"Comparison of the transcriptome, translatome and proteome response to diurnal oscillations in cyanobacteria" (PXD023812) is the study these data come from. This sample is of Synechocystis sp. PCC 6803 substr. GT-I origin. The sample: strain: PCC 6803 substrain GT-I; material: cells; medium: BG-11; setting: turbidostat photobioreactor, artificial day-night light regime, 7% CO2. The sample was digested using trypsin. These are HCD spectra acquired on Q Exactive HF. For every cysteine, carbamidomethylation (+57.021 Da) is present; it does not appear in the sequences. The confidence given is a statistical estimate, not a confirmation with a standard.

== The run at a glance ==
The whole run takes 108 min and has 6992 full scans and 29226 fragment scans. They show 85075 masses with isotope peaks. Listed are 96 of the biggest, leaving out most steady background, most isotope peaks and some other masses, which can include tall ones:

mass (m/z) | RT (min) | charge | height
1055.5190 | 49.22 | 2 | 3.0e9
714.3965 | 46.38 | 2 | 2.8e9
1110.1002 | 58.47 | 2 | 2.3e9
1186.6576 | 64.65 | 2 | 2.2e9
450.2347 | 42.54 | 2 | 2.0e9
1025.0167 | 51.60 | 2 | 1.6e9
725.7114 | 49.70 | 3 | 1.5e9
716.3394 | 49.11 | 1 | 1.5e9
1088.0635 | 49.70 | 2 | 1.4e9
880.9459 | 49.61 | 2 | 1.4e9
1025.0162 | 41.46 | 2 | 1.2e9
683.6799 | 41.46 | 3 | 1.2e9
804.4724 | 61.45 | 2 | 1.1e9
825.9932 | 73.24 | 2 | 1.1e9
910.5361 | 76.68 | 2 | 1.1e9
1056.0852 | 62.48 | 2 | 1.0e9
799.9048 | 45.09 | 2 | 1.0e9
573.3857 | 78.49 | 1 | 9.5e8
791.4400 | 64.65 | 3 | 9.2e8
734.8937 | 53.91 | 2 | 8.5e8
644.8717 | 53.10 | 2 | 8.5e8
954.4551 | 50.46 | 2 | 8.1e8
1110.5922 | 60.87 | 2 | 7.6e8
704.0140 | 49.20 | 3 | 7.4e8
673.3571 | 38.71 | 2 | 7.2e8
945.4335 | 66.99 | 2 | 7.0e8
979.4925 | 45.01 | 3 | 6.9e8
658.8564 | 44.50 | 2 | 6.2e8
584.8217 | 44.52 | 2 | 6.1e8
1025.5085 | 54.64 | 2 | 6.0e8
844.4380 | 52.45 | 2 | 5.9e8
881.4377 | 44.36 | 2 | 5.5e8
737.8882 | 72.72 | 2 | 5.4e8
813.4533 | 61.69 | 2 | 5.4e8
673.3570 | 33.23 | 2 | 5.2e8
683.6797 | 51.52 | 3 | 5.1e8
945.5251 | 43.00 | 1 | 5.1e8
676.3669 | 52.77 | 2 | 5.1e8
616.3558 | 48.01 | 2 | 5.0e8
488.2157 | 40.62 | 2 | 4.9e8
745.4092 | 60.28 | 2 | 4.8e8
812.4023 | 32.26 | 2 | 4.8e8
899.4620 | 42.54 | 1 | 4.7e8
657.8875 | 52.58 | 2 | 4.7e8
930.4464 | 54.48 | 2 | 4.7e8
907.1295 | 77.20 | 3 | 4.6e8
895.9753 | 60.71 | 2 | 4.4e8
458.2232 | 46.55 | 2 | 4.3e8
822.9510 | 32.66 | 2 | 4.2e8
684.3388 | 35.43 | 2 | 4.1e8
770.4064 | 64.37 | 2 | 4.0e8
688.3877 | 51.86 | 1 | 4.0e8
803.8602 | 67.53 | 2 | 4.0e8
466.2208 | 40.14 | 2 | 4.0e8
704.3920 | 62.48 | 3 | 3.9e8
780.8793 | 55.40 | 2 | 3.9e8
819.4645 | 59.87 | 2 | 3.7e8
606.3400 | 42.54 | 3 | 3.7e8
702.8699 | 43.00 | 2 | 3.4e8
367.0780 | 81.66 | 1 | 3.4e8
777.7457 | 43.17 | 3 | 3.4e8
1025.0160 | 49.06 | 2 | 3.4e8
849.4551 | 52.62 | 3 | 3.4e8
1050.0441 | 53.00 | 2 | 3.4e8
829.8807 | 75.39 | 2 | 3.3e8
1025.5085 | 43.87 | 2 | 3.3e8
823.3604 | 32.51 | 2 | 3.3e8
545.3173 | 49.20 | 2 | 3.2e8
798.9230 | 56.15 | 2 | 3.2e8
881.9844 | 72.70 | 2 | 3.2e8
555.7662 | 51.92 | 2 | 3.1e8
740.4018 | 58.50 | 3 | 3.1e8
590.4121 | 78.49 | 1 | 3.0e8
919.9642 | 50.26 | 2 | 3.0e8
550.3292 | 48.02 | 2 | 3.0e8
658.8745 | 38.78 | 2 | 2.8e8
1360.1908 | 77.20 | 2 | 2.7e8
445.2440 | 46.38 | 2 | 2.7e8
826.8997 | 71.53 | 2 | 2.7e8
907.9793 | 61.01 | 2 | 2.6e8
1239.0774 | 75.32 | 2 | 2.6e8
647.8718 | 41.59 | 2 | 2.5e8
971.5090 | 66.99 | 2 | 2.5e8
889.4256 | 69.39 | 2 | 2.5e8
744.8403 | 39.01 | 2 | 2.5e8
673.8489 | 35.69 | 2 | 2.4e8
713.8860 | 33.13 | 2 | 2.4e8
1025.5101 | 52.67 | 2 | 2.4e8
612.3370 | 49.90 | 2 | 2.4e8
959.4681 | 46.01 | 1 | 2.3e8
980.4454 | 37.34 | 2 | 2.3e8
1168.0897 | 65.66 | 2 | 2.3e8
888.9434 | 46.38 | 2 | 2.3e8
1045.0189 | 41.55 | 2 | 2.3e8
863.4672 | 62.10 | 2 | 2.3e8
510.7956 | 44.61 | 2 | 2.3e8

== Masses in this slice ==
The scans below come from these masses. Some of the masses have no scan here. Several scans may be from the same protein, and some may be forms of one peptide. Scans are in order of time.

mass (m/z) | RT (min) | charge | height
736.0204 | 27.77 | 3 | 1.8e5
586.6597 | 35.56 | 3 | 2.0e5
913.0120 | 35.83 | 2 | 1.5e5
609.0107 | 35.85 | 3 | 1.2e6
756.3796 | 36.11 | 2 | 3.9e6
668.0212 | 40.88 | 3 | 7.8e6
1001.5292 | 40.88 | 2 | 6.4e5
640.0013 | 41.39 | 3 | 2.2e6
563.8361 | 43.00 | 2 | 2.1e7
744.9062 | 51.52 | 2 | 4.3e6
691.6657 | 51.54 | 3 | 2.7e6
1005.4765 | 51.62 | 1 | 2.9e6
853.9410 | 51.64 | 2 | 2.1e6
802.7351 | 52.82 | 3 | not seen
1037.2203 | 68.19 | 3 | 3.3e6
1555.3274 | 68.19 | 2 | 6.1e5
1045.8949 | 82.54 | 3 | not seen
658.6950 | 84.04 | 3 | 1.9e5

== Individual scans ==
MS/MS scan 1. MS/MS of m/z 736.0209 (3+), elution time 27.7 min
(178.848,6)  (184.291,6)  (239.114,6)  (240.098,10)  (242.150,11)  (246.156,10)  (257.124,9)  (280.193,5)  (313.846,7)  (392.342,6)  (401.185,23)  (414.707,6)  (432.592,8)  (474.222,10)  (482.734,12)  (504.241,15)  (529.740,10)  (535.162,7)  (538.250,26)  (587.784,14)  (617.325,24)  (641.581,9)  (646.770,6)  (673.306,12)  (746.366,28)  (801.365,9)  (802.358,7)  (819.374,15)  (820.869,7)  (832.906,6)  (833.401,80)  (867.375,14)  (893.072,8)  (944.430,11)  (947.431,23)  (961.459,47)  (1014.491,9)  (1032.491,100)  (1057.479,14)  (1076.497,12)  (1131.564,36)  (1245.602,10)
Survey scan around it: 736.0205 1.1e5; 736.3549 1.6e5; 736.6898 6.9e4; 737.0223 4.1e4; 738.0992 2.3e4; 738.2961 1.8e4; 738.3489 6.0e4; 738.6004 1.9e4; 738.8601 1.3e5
Labelled peaks: 246.156 -> y2; 257.124 -> int QQ; 401.185 -> b6-H2O++; 474.222 -> b7++; 504.241 -> y4; 529.740 -> b8-NH3++; 538.250 -> b8++; 587.784 -> b9++; 617.325 -> y5; 673.306 -> b5-H2O; 746.366 -> y6; 801.365 -> b6-H2O; 819.374 -> b6; 833.401 -> y7; 944.430 -> y8-NH3; 947.431 -> b7; 961.459 -> y8; 1014.491 -> y9-H2O; 1032.491 -> y9; 1057.479 -> b8-H2O; 1131.564 -> y10; 1245.602 -> b10
Best hit: ENYRQQQQVAQSEIEEAR [0.99]

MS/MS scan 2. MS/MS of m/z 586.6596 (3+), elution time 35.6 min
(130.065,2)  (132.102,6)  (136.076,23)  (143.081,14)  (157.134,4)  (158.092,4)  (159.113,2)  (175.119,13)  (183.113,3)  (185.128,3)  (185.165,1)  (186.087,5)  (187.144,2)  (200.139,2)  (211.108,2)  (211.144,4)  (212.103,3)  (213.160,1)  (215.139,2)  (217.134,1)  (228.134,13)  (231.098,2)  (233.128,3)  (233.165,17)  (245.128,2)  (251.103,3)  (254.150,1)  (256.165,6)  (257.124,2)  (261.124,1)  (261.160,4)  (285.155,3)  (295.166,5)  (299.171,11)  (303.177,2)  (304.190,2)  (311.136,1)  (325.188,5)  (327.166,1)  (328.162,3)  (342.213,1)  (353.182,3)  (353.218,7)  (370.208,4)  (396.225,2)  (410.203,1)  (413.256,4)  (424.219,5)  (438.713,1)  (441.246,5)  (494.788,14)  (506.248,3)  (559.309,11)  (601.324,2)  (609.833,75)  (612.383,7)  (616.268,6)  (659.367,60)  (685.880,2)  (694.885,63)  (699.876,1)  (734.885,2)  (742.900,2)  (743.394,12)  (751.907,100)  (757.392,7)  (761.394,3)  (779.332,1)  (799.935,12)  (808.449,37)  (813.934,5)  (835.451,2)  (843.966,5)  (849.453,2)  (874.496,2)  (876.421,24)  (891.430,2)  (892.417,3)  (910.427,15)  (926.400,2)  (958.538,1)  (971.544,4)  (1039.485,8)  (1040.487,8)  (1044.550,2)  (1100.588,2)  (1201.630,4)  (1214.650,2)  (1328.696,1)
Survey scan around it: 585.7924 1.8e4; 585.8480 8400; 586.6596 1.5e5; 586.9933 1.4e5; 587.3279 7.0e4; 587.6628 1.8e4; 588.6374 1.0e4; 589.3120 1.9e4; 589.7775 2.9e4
Labelled peaks: 136.076 -> immonium Y; 143.081 -> b2; 157.134 -> int AL-CO; 158.092 -> y1-NH3; 175.119 -> y1; 185.128 -> int AL; 185.165 -> int VI-CO; 186.087 -> int NA; 200.139 -> int LN-CO; 213.160 -> int VI; 228.134 -> int LN; 231.098 -> int TE; 256.165 -> b3; 285.155 -> int NAV; 299.171 -> int ALN; 325.188 -> int PQV; 342.213 -> a4; 353.182 -> b4-NH3; 370.208 -> b4; 413.256 -> y7++; 424.219 -> b5-NH3; 441.246 -> b5; 494.788 -> y8++; 559.309 -> y9++; 601.324 -> y10-NH3++; 609.833 -> y10++; 612.383 -> y5; 659.367 -> y11++; 685.880 -> y12-H2O++; 694.885 -> y12++; 742.900 -> y13-H2O++; 743.394 -> y13-NH3++; 751.907 -> y13++; 799.935 -> y14-NH3++; 808.449 -> y14++; 835.451 -> y15-NH3++; 843.966 -> y15++; 971.544 -> y8-NH3; 1100.588 -> y9-NH3; 1201.630 -> y10-NH3
Best hit: AALNAVTEYGRPQVIR [0.99]
Probable co-eluting peptide: FISRQEDYI (2+, m/z 585.79): 132.102 -> y1; 261.160 -> b2; 295.166 -> y2; 761.394 -> b6; 876.421 -> b7; 910.427 -> y7; 1039.485 -> b8

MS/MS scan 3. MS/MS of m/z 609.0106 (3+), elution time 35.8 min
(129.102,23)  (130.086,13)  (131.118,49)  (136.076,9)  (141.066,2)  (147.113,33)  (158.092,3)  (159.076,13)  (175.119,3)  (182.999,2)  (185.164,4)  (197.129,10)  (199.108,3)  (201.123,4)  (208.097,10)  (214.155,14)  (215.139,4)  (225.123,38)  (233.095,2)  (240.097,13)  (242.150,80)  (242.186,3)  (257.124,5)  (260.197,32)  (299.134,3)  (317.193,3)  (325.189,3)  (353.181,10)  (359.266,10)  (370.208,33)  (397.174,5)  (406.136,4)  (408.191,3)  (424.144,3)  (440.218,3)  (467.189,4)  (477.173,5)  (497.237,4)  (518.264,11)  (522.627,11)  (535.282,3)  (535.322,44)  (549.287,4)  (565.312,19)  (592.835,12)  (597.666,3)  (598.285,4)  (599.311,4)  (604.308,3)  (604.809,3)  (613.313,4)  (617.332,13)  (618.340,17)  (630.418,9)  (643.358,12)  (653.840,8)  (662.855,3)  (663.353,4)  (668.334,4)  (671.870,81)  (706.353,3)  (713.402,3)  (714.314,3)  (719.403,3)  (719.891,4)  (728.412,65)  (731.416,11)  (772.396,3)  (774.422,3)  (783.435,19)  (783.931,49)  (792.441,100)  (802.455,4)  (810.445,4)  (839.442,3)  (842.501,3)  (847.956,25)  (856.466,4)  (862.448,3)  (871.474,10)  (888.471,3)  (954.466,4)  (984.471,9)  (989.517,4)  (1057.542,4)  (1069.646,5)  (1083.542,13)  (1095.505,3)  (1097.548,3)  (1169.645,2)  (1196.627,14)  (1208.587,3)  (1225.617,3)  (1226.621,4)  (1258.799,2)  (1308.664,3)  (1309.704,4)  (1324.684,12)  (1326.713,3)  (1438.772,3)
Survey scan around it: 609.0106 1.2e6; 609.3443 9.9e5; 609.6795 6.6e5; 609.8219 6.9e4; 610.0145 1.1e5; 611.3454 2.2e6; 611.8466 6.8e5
Labelled peaks: 129.102 -> y1-H2O; 130.086 -> y1-NH3; 141.066 -> int GT-H2O; 147.113 -> y1; 159.076 -> int GT; 197.129 -> int TI-H2O; 214.155 -> a2; 215.139 -> int TI; 225.123 -> b2-NH3; 242.150 -> b2; 242.186 -> y2-H2O; 257.124 -> int QQ; 260.197 -> y2; 353.181 -> b3-NH3; 359.266 -> y3; 370.208 -> b3; 535.322 -> y10++; 592.835 -> y11++; 630.418 -> y6; 643.358 -> y12++; 663.353 -> y13-NH3++; 668.334 -> b13-H2O++; 671.870 -> y13++; 719.403 -> y14-H2O++; 719.891 -> y14-NH3++; 728.412 -> y14++; 783.435 -> y15-H2O++; 783.931 -> y15-NH3++; 792.441 -> y15++; 842.501 -> y8; 847.956 -> y16-NH3++; 856.466 -> y16++; 1069.646 -> y10
Best hit: LQQLGTDARPDGTIVIK [0.99]

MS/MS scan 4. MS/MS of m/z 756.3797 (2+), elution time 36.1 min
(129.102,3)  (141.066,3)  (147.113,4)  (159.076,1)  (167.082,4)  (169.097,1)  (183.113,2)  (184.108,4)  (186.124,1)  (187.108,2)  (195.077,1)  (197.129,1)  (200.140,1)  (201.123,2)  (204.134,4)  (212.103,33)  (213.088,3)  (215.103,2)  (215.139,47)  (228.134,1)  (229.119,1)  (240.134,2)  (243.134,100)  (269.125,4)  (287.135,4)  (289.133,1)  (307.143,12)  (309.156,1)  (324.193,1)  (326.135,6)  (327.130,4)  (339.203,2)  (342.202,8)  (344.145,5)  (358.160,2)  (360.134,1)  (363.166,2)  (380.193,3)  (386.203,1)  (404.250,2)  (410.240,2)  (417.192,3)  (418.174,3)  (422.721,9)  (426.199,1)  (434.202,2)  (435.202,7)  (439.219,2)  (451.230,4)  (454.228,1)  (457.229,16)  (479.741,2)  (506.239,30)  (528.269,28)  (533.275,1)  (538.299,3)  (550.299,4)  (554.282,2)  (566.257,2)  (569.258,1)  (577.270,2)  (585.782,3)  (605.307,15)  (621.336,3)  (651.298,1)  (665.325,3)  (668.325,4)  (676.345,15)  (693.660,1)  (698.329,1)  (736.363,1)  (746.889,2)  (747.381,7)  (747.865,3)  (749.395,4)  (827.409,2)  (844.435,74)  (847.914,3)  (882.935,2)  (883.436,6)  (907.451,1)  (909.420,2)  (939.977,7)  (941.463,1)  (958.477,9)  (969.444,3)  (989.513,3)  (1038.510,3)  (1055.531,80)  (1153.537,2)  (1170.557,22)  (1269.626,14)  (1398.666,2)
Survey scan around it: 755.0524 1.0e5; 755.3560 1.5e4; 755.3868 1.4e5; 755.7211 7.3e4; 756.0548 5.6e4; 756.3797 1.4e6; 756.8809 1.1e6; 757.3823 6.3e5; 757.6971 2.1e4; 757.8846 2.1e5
Labelled peaks: 129.102 -> y1-H2O; 147.113 -> y1; 169.097 -> int PA; 184.108 -> int PN-CO; 187.108 -> int VD-CO; 201.123 -> int EV-CO; 212.103 -> int PN; 213.088 -> int DP; 215.103 -> int VD; 215.139 -> a2; 229.119 -> int EV; 240.134 -> int PAA; 243.134 -> b2; 289.133 -> y2-H2O; 307.143 -> y2; 309.156 -> int PNP; 324.193 -> b3-H2O; 326.135 -> int EVD-H2O; 327.130 -> int DPN; 339.203 -> int PAAV; 342.202 -> b3; 344.145 -> int EVD; 360.134 -> int AQC; 380.193 -> int PNPA; 410.240 -> int PAAVA; 417.192 -> y3-H2O; 418.174 -> y3-NH3; 422.721 -> y8++; 426.199 -> int VDPN; 435.202 -> y3; 439.219 -> b4-H2O; 451.230 -> int PNPAA; 457.229 -> b4; 479.741 -> y9++; 506.239 -> y4; 528.269 -> y10++; 538.299 -> int PAAVAQ; 550.299 -> int PNPAAV; 554.282 -> b5; 577.270 -> y11-NH3++; 585.782 -> y11++; 605.307 -> y5; 651.298 -> b6-NH3; 668.325 -> b6; 676.345 -> y6; 747.381 -> y7; 747.865 -> p-NH3++; 827.409 -> y8-NH3; 844.435 -> y8; 907.451 -> b9; 958.477 -> y9; 1038.510 -> y10-NH3; 1055.531 -> y10; 1153.537 -> y11-NH3; 1170.557 -> y11; 1269.626 -> y12; 1398.666 -> y13
Best hit: LEVDPNPAAVAQCK [0.99]

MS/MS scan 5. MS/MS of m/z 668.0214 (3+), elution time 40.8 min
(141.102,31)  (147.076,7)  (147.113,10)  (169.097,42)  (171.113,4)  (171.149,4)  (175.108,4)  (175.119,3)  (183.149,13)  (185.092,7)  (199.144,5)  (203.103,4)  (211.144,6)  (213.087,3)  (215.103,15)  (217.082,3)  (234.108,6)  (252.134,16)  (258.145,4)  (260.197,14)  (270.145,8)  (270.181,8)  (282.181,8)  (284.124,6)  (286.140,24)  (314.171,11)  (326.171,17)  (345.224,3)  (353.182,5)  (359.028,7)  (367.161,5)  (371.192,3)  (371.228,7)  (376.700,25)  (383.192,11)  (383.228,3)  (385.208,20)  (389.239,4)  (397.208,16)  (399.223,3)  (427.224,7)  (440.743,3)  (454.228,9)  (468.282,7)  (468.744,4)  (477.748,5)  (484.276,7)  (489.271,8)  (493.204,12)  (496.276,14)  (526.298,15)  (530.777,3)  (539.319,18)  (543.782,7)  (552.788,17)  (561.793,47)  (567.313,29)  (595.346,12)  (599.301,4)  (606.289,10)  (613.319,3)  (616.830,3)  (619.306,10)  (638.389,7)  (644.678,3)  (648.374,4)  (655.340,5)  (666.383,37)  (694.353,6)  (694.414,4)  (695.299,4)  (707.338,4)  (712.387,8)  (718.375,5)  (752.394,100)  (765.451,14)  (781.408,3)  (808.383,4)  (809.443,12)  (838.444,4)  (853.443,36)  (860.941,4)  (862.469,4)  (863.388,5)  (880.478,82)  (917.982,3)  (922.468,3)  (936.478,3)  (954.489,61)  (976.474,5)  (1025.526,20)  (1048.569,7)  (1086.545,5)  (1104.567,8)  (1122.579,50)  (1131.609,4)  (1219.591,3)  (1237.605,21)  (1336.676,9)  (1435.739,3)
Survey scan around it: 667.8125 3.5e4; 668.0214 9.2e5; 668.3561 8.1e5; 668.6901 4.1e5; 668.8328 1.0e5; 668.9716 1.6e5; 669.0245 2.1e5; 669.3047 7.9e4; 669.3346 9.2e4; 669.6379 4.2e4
Labelled peaks: 141.102 -> a2; 147.113 -> y1; 169.097 -> b2; 171.113 -> int GI; 171.149 -> int VV-CO; 175.108 -> int TT-CO; 183.149 -> int PI-CO; 185.092 -> int DP-CO; 199.144 -> int VV; 203.103 -> int TT; 211.144 -> int PI; 213.087 -> int DP; 215.103 -> int VD; 252.134 -> int PAT-H2O; 260.197 -> y2; 270.145 -> int PAT; 270.181 -> int GIV; 282.181 -> b3; 284.124 -> int DPA; 286.140 -> int IDG; 314.171 -> int VVD; 326.171 -> int PID; 371.192 -> int PATT; 371.228 -> y3-H2O; 376.700 -> y6++; 383.192 -> int PIDG; 385.208 -> int DGIV; 389.239 -> y3; 397.208 -> b4; 399.223 -> int IDGI; 427.224 -> y7++; 454.228 -> b5; 468.744 -> y8-H2O++; 477.748 -> y8++; 493.204 -> int PEHE; 496.276 -> int PIDGI; 526.298 -> y4; 539.319 -> a6; 552.788 -> y10-H2O++; 561.793 -> y10++; 567.313 -> b6; 595.346 -> int PIDGIV; 606.289 -> int PEHEI; 619.306 -> y11++; 638.389 -> a7; 648.374 -> b7-H2O; 655.340 -> y5; 666.383 -> b7; 718.375 -> y13++; 752.394 -> y6; 765.451 -> b8; 853.443 -> y7; 860.941 -> y16++; 862.469 -> b9-H2O; 880.478 -> b9; 936.478 -> y8-H2O; 954.489 -> y8; 1025.526 -> y9; 1048.569 -> b11; 1104.567 -> y10-H2O; 1122.579 -> y10; 1131.609 -> b12-H2O; 1219.591 -> y11-H2O; 1237.605 -> y11; 1336.676 -> y12; 1435.739 -> y13
Best hit: APIDGIVVDPATTPEHEIK [0.95]

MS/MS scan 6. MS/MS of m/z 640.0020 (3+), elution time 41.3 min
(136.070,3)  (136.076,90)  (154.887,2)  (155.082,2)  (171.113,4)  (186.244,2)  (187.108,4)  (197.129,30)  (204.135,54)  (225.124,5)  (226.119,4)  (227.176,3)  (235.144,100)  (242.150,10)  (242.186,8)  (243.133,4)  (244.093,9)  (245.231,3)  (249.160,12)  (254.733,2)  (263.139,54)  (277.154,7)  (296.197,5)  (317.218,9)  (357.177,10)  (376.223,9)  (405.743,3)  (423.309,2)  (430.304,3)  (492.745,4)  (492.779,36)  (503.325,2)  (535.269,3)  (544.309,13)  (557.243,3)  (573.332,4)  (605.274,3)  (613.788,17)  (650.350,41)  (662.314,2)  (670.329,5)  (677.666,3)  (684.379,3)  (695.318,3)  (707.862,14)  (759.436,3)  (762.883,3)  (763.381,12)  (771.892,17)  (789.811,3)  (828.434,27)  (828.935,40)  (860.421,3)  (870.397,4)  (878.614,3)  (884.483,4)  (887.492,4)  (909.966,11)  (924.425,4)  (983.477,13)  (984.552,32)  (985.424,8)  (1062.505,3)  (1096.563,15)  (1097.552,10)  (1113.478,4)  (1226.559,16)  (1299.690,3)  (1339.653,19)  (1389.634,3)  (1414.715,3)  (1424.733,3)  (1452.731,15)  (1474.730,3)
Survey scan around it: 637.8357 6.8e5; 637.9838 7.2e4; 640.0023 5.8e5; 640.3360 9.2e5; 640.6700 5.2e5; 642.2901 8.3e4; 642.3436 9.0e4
Labelled peaks: 136.076 -> immonium Y; 187.108 -> y2-NH3; 204.135 -> y2; 225.124 -> int EL-H2O; 227.176 -> int LI; 235.144 -> a2; 242.150 -> int LQ; 242.186 -> int IK; 243.133 -> int EL; 244.093 -> int QD; 249.160 -> int YL-CO; 263.139 -> b2; 277.154 -> int YL; 317.218 -> y3; 357.177 -> int LQD; 376.223 -> b3; 430.304 -> y4; 544.309 -> y10++; 650.350 -> y12++; 707.862 -> y13++; 762.883 -> y14-H2O++; 763.381 -> y14-NH3++; 771.892 -> y14++; 828.434 -> y15++; 828.935 -> y15++ iso1; 870.397 -> b8-H2O; 909.966 -> y16++; 1299.690 -> y12; 1414.715 -> y13
Best hit: VYLQDPDGRDTVELIKG [0.98]

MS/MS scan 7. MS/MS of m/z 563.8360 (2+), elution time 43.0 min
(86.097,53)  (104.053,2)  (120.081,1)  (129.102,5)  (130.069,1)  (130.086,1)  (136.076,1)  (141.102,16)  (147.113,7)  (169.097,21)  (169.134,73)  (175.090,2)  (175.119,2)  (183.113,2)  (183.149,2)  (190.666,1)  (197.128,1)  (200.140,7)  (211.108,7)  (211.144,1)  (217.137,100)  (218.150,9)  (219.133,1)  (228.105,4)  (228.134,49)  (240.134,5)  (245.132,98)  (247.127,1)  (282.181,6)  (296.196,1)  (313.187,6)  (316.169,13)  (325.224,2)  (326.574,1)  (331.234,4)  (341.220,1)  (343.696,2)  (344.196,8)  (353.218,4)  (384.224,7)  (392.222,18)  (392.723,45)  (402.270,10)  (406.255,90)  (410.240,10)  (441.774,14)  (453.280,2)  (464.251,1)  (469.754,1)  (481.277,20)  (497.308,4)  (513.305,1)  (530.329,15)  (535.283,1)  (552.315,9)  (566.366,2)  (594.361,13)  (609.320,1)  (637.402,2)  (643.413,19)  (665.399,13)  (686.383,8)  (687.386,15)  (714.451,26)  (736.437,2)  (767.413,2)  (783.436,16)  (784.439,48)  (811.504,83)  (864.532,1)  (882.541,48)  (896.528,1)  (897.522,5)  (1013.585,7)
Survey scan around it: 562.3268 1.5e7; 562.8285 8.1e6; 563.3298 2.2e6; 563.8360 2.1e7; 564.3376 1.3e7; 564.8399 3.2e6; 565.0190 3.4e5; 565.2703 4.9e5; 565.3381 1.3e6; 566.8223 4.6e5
Labelled peaks: 86.097 -> immonium L/I; 104.053 -> immonium M; 129.102 -> y1-H2O; 130.086 -> y1-NH3; 141.102 -> int AP-CO; 147.113 -> y1; 169.097 -> int AP; 200.140 -> y2-H2O; 217.137 -> a2; 218.150 -> y2; 240.134 -> int APA; 245.132 -> b2; 282.181 -> int PAI; 313.187 -> int AIQ; 316.169 -> b3; 331.234 -> y3; 353.218 -> int APAI; 384.224 -> int AIQA; 402.270 -> y4; 406.255 -> y8++; 410.240 -> int PAIQ; 441.774 -> y9++; 481.277 -> int PAIQA; 513.305 -> y5-NH3; 530.329 -> y5; 594.361 -> int PAIQAI; 643.413 -> y6; 714.451 -> y7; 811.504 -> y8; 882.541 -> y9; 1013.585 -> y10
Best hit: LMAPAIQAIAK [0.99]

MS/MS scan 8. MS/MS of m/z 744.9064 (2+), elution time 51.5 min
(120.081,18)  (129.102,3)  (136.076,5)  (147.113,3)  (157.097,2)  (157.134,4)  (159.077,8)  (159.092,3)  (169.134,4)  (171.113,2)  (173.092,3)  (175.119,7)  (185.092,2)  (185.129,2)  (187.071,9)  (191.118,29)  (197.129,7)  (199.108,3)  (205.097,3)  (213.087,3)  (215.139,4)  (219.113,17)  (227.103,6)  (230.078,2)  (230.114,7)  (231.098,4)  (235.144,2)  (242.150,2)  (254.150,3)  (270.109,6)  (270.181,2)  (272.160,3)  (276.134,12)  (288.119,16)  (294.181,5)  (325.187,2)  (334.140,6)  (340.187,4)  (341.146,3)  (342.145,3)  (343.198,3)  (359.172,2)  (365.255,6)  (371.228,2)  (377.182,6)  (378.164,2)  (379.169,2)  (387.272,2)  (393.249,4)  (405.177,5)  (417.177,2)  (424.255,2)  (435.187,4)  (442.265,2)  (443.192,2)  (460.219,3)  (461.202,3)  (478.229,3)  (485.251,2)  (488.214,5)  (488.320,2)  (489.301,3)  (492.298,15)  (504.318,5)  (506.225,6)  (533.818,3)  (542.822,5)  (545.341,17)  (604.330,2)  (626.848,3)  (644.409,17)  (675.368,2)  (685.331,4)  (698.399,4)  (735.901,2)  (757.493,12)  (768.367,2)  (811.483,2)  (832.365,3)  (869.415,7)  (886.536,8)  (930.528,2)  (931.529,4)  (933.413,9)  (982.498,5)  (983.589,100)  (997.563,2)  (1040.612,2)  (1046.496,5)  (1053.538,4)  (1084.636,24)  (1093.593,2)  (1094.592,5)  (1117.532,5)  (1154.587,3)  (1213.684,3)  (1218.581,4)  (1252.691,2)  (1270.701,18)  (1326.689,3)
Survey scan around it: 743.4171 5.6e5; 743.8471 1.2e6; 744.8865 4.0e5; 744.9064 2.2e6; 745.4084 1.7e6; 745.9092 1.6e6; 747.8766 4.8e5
Labelled peaks: 120.081 -> immonium F; 129.102 -> int VG-CO; 157.097 -> int VG; 159.077 -> int GT; 171.113 -> int TP-CO; 175.119 -> y1; 187.071 -> int GE; 191.118 -> a2; 197.129 -> int TL-H2O; 199.108 -> int TP; 205.097 -> int FG; 213.087 -> int ET-H2O; 215.139 -> int TL; 219.113 -> b2; 227.103 -> int PE; 231.098 -> int ET; 254.150 -> int GTL-H2O; 270.109 -> int GET-H2O; 270.181 -> int IVG; 272.160 -> int GTL; 276.134 -> b3; 288.119 -> int GET; 334.140 -> int FGE; 340.187 -> int PEI; 371.228 -> int IVGT; 377.182 -> a4; 387.272 -> y3; 405.177 -> b4; 435.187 -> int FGET; 478.229 -> a5; 488.214 -> b5-H2O; 488.320 -> y4; 492.298 -> y9++; 506.225 -> b5; 533.818 -> y10-H2O++; 542.822 -> y10++; 545.341 -> y5; 626.848 -> y12-H2O++; 644.409 -> y6; 735.901 -> p-H2O++; 757.493 -> y7; 886.536 -> y8; 983.589 -> y9; 1084.636 -> y10; 1213.684 -> y11; 1252.691 -> y12-H2O; 1270.701 -> y12
Best hit: AFGETPEIVGTLVR [0.99]

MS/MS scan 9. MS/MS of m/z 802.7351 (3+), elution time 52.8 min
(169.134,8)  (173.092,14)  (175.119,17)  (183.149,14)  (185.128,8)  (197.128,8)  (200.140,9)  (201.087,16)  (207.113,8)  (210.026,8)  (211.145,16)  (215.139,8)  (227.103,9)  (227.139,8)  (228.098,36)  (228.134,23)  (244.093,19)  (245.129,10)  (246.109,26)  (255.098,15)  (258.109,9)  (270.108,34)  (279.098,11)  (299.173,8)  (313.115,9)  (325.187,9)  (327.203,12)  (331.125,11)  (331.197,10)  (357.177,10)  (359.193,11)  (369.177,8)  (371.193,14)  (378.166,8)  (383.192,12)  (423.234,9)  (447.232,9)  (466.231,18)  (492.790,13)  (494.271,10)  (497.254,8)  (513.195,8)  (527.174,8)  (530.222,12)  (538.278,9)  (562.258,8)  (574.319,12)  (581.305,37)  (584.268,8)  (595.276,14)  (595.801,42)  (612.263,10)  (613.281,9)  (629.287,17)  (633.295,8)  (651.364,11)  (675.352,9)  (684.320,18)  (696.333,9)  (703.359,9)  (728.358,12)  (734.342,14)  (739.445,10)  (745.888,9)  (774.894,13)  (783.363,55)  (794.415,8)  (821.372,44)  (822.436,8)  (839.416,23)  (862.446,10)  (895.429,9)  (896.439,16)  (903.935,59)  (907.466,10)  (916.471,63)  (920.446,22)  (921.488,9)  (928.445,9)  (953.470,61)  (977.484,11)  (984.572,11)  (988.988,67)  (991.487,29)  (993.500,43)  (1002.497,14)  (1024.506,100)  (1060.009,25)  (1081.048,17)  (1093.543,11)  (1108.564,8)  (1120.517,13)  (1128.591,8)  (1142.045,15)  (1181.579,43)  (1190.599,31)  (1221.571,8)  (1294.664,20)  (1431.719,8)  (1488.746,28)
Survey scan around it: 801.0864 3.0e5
Labelled peaks: 175.119 -> y1; 228.098 -> b3-H2O; 246.109 -> b3; 327.203 -> int AIAA; 331.197 -> a4; 359.193 -> b4; 371.193 -> int AAVE; 774.894 -> y13++; 839.416 -> y14++; 895.429 -> y15-NH3++; 903.935 -> y15++; 921.488 -> y7; 953.470 -> y16++; 988.988 -> y17++; 1024.506 -> y18++; 1081.048 -> y19++
Best hit: SSAIAAVEEAQADLELARENYR [0.90]

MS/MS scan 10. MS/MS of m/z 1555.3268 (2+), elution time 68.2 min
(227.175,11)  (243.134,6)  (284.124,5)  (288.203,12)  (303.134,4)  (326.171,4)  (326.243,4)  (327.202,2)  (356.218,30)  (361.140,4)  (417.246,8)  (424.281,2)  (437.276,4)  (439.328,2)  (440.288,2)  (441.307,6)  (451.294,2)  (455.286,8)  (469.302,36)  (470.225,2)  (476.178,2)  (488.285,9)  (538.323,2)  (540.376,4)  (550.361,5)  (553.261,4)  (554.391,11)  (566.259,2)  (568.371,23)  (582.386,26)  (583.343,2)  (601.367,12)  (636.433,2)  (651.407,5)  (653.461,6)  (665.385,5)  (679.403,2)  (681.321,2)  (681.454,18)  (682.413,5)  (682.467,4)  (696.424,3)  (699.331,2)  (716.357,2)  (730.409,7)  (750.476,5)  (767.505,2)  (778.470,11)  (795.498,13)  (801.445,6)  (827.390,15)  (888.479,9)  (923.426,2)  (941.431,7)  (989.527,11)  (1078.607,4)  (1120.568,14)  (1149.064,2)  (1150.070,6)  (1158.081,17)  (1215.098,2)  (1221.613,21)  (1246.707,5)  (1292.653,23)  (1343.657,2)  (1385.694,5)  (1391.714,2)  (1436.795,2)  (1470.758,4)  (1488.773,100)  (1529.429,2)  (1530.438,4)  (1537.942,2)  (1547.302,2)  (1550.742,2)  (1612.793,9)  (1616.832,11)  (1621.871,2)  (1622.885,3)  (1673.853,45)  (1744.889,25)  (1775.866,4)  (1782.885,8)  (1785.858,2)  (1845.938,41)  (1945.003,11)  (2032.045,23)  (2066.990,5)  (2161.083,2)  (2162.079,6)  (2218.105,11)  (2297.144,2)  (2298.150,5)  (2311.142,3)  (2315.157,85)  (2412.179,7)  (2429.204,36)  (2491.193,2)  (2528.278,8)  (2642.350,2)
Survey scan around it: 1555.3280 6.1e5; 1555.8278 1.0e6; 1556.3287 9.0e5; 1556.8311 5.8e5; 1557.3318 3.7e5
Labelled peaks: 227.175 -> b2; 243.134 -> int LE; 284.124 -> int PGE; 288.203 -> y2; 326.243 -> int LLV; 327.202 -> int LVN; 356.218 -> b3; 417.246 -> y3; 440.288 -> int LLVN; 441.307 -> a4; 451.294 -> b4-H2O; 455.286 -> int ELLV; 469.302 -> b4; 470.225 -> int PGESV; 488.285 -> y4; 554.391 -> a5; 582.386 -> b5; 601.367 -> y5; 653.461 -> a6; 681.454 -> b6; 730.409 -> y6; 767.505 -> a7; 778.470 -> b7-NH3; 795.498 -> b7; 801.445 -> y7; 888.479 -> y8; 989.527 -> y9; 1078.607 -> b10; 1120.568 -> y10; 1158.081 -> y23++; 1215.098 -> y24++; 1221.613 -> y11; 1246.707 -> b12-H2O; 1292.653 -> y12; 1391.714 -> y13; 1436.795 -> b14; 1470.758 -> y14-H2O; 1488.773 -> y14; 1616.832 -> y15; 1621.871 -> b16; 1622.885 -> b16 iso1; 1673.853 -> y16; 1744.889 -> y17; 1845.938 -> y18; 1945.003 -> y19; 2032.045 -> y20; 2161.083 -> y21; 2218.105 -> y22; 2297.144 -> y23-H2O; 2298.150 -> y23-H2O iso1; 2315.157 -> y23; 2412.179 -> y24-NH3; 2429.204 -> y24; 2528.278 -> y25
Best hit: LLELLVNPGESVTAGQPVATMTSAELAELR [0.99]

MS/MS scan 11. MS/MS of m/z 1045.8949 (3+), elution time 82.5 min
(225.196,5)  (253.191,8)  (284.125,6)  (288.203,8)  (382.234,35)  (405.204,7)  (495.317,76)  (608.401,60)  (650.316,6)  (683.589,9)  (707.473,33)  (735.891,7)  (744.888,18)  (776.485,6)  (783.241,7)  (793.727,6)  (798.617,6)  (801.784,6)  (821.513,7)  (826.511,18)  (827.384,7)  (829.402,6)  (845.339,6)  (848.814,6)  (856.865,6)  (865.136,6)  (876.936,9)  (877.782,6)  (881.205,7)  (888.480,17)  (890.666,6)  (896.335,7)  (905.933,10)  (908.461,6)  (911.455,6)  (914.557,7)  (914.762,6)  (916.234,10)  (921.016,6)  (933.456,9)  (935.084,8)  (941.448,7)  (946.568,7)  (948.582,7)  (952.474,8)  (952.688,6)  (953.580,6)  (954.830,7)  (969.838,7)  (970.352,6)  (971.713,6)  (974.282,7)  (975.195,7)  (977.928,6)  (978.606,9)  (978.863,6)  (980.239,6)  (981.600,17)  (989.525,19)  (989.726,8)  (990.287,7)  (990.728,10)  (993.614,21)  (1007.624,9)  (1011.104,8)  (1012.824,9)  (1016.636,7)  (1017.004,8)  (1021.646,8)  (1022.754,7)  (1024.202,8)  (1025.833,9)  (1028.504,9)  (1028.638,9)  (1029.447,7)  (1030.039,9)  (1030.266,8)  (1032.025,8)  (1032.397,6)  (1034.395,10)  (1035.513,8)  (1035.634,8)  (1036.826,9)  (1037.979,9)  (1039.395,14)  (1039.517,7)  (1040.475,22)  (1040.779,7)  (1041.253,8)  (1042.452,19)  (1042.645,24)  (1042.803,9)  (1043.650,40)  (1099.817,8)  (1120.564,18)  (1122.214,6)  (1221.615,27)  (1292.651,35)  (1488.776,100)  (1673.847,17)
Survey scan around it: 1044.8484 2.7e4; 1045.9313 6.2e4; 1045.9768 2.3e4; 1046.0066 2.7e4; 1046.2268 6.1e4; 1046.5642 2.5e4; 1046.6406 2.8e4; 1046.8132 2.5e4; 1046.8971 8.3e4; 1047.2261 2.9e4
Labelled peaks: 225.196 -> a2; 253.191 -> b2; 284.125 -> int PGE; 288.203 -> y2; 382.234 -> b3; 495.317 -> b4; 608.401 -> b5; 707.473 -> b6; 735.891 -> y14-H2O++; 744.888 -> y14++; 821.513 -> b7; 888.480 -> y8; 989.525 -> y9; 1120.564 -> y10; 1221.615 -> y11; 1292.651 -> y12; 1488.776 -> y14; 1673.847 -> y16
Best hit: [+26.0157]-LLELLVNPGESVTAGQPVATMTSAELAELR [0.40]

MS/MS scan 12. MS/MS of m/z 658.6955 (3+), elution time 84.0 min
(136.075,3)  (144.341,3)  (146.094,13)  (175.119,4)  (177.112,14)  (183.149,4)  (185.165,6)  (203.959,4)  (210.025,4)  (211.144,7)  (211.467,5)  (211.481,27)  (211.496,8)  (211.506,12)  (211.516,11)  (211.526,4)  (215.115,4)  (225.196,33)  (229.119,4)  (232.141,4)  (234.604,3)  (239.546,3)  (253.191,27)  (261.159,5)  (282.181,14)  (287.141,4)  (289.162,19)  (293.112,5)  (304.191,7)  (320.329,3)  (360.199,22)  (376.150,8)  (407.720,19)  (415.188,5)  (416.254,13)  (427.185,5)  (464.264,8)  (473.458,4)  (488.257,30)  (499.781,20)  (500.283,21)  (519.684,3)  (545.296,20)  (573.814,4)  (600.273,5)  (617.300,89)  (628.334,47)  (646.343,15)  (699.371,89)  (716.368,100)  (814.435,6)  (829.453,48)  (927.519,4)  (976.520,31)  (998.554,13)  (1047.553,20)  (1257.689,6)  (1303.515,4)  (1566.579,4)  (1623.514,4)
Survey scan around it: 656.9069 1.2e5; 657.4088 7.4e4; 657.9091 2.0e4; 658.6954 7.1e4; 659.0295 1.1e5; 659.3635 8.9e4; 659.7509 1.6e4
Labelled peaks: 136.075 -> immonium Y; 175.119 -> y1; 183.149 -> int PL-CO; 211.144 -> int PL; 215.115 -> y2-NH3; 225.196 -> a2; 229.119 -> int VE; 232.141 -> y2; 253.191 -> b2; 261.159 -> int FL; 282.181 -> int APL; 289.162 -> y3; 293.112 -> int YE; 360.199 -> y4; 416.254 -> b3; 488.257 -> y5; 545.296 -> b4; 600.273 -> y6-NH3; 617.300 -> y6; 628.334 -> b5-H2O; 646.343 -> b5; 699.371 -> b6-H2O; 716.368 -> y7; 814.435 -> b7; 829.453 -> y8; 927.519 -> b8; 976.520 -> y9; 998.554 -> b9; 1047.553 -> y10; 1257.689 -> y12
Best hit: [+26.0157]-LLYETAPLAFLVEQAGGR [0.85]

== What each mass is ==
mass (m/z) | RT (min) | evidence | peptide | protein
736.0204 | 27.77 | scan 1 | ENYRQQQQVAQSEIEEAR | Slr6042 protein (Q6YRW2)
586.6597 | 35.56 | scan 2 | AALNAVTEYGRPQVIR | pyrR
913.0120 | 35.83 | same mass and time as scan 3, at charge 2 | LQQLGTDARPDGTIVIK | Slr6042 protein (Q6YRW2)
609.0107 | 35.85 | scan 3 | LQQLGTDARPDGTIVIK | Slr6042 protein (Q6YRW2)
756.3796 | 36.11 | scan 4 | LEVDPNPAAVAQCK | slr1139
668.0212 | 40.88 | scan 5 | APIDGIVVDPATTPEHEIK | Slr6042 protein (Q6YRW2)
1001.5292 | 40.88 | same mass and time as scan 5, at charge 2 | APIDGIVVDPATTPEHEIK | Slr6042 protein (Q6YRW2)
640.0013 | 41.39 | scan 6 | VYLQDPDGRDTVELIKG | pyrR
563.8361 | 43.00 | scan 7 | LMAPAIQAIAK | slr1139
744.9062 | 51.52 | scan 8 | AFGETPEIVGTLVR | bgl
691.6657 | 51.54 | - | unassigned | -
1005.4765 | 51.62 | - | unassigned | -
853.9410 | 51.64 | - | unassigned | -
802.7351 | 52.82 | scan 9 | SSAIAAVEEAQADLELARENYR | Slr6042 protein (Q6YRW2)
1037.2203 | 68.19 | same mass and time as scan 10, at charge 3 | LLELLVNPGESVTAGQPVATMTSAELAELR | Slr6042 protein (Q6YRW2)
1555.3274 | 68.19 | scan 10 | LLELLVNPGESVTAGQPVATMTSAELAELR | Slr6042 protein (Q6YRW2)
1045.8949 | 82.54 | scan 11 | [+26.0157]-LLELLVNPGESVTAGQPVATMTSAELAELR (only a guess) | Slr6042 protein (Q6YRW2), if the peptide is right
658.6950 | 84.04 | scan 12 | [+26.0157]-LLYETAPLAFLVEQAGGR | fbp

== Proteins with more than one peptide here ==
- Scans 1, 3, 5, 9 and 10: 5 peptides of Slr6042 protein (slr6042, Q6YRW2). These scans cover residues 98-127, 135-170 and 252-287 of its 545 residues. Scan 11 may belong here too.
- Scans 2 and 6: 2 peptides of Bifunctional protein PyrR (pyrR, Q55758). These scans cover residues 114-129 and 162-178 of its 178 residues.
- Scans 4 and 7: 2 peptides of Thioredoxin-like protein slr1139 (slr1139, P73263). These scans cover residues 36-46 and 57-70 of its 109 residues.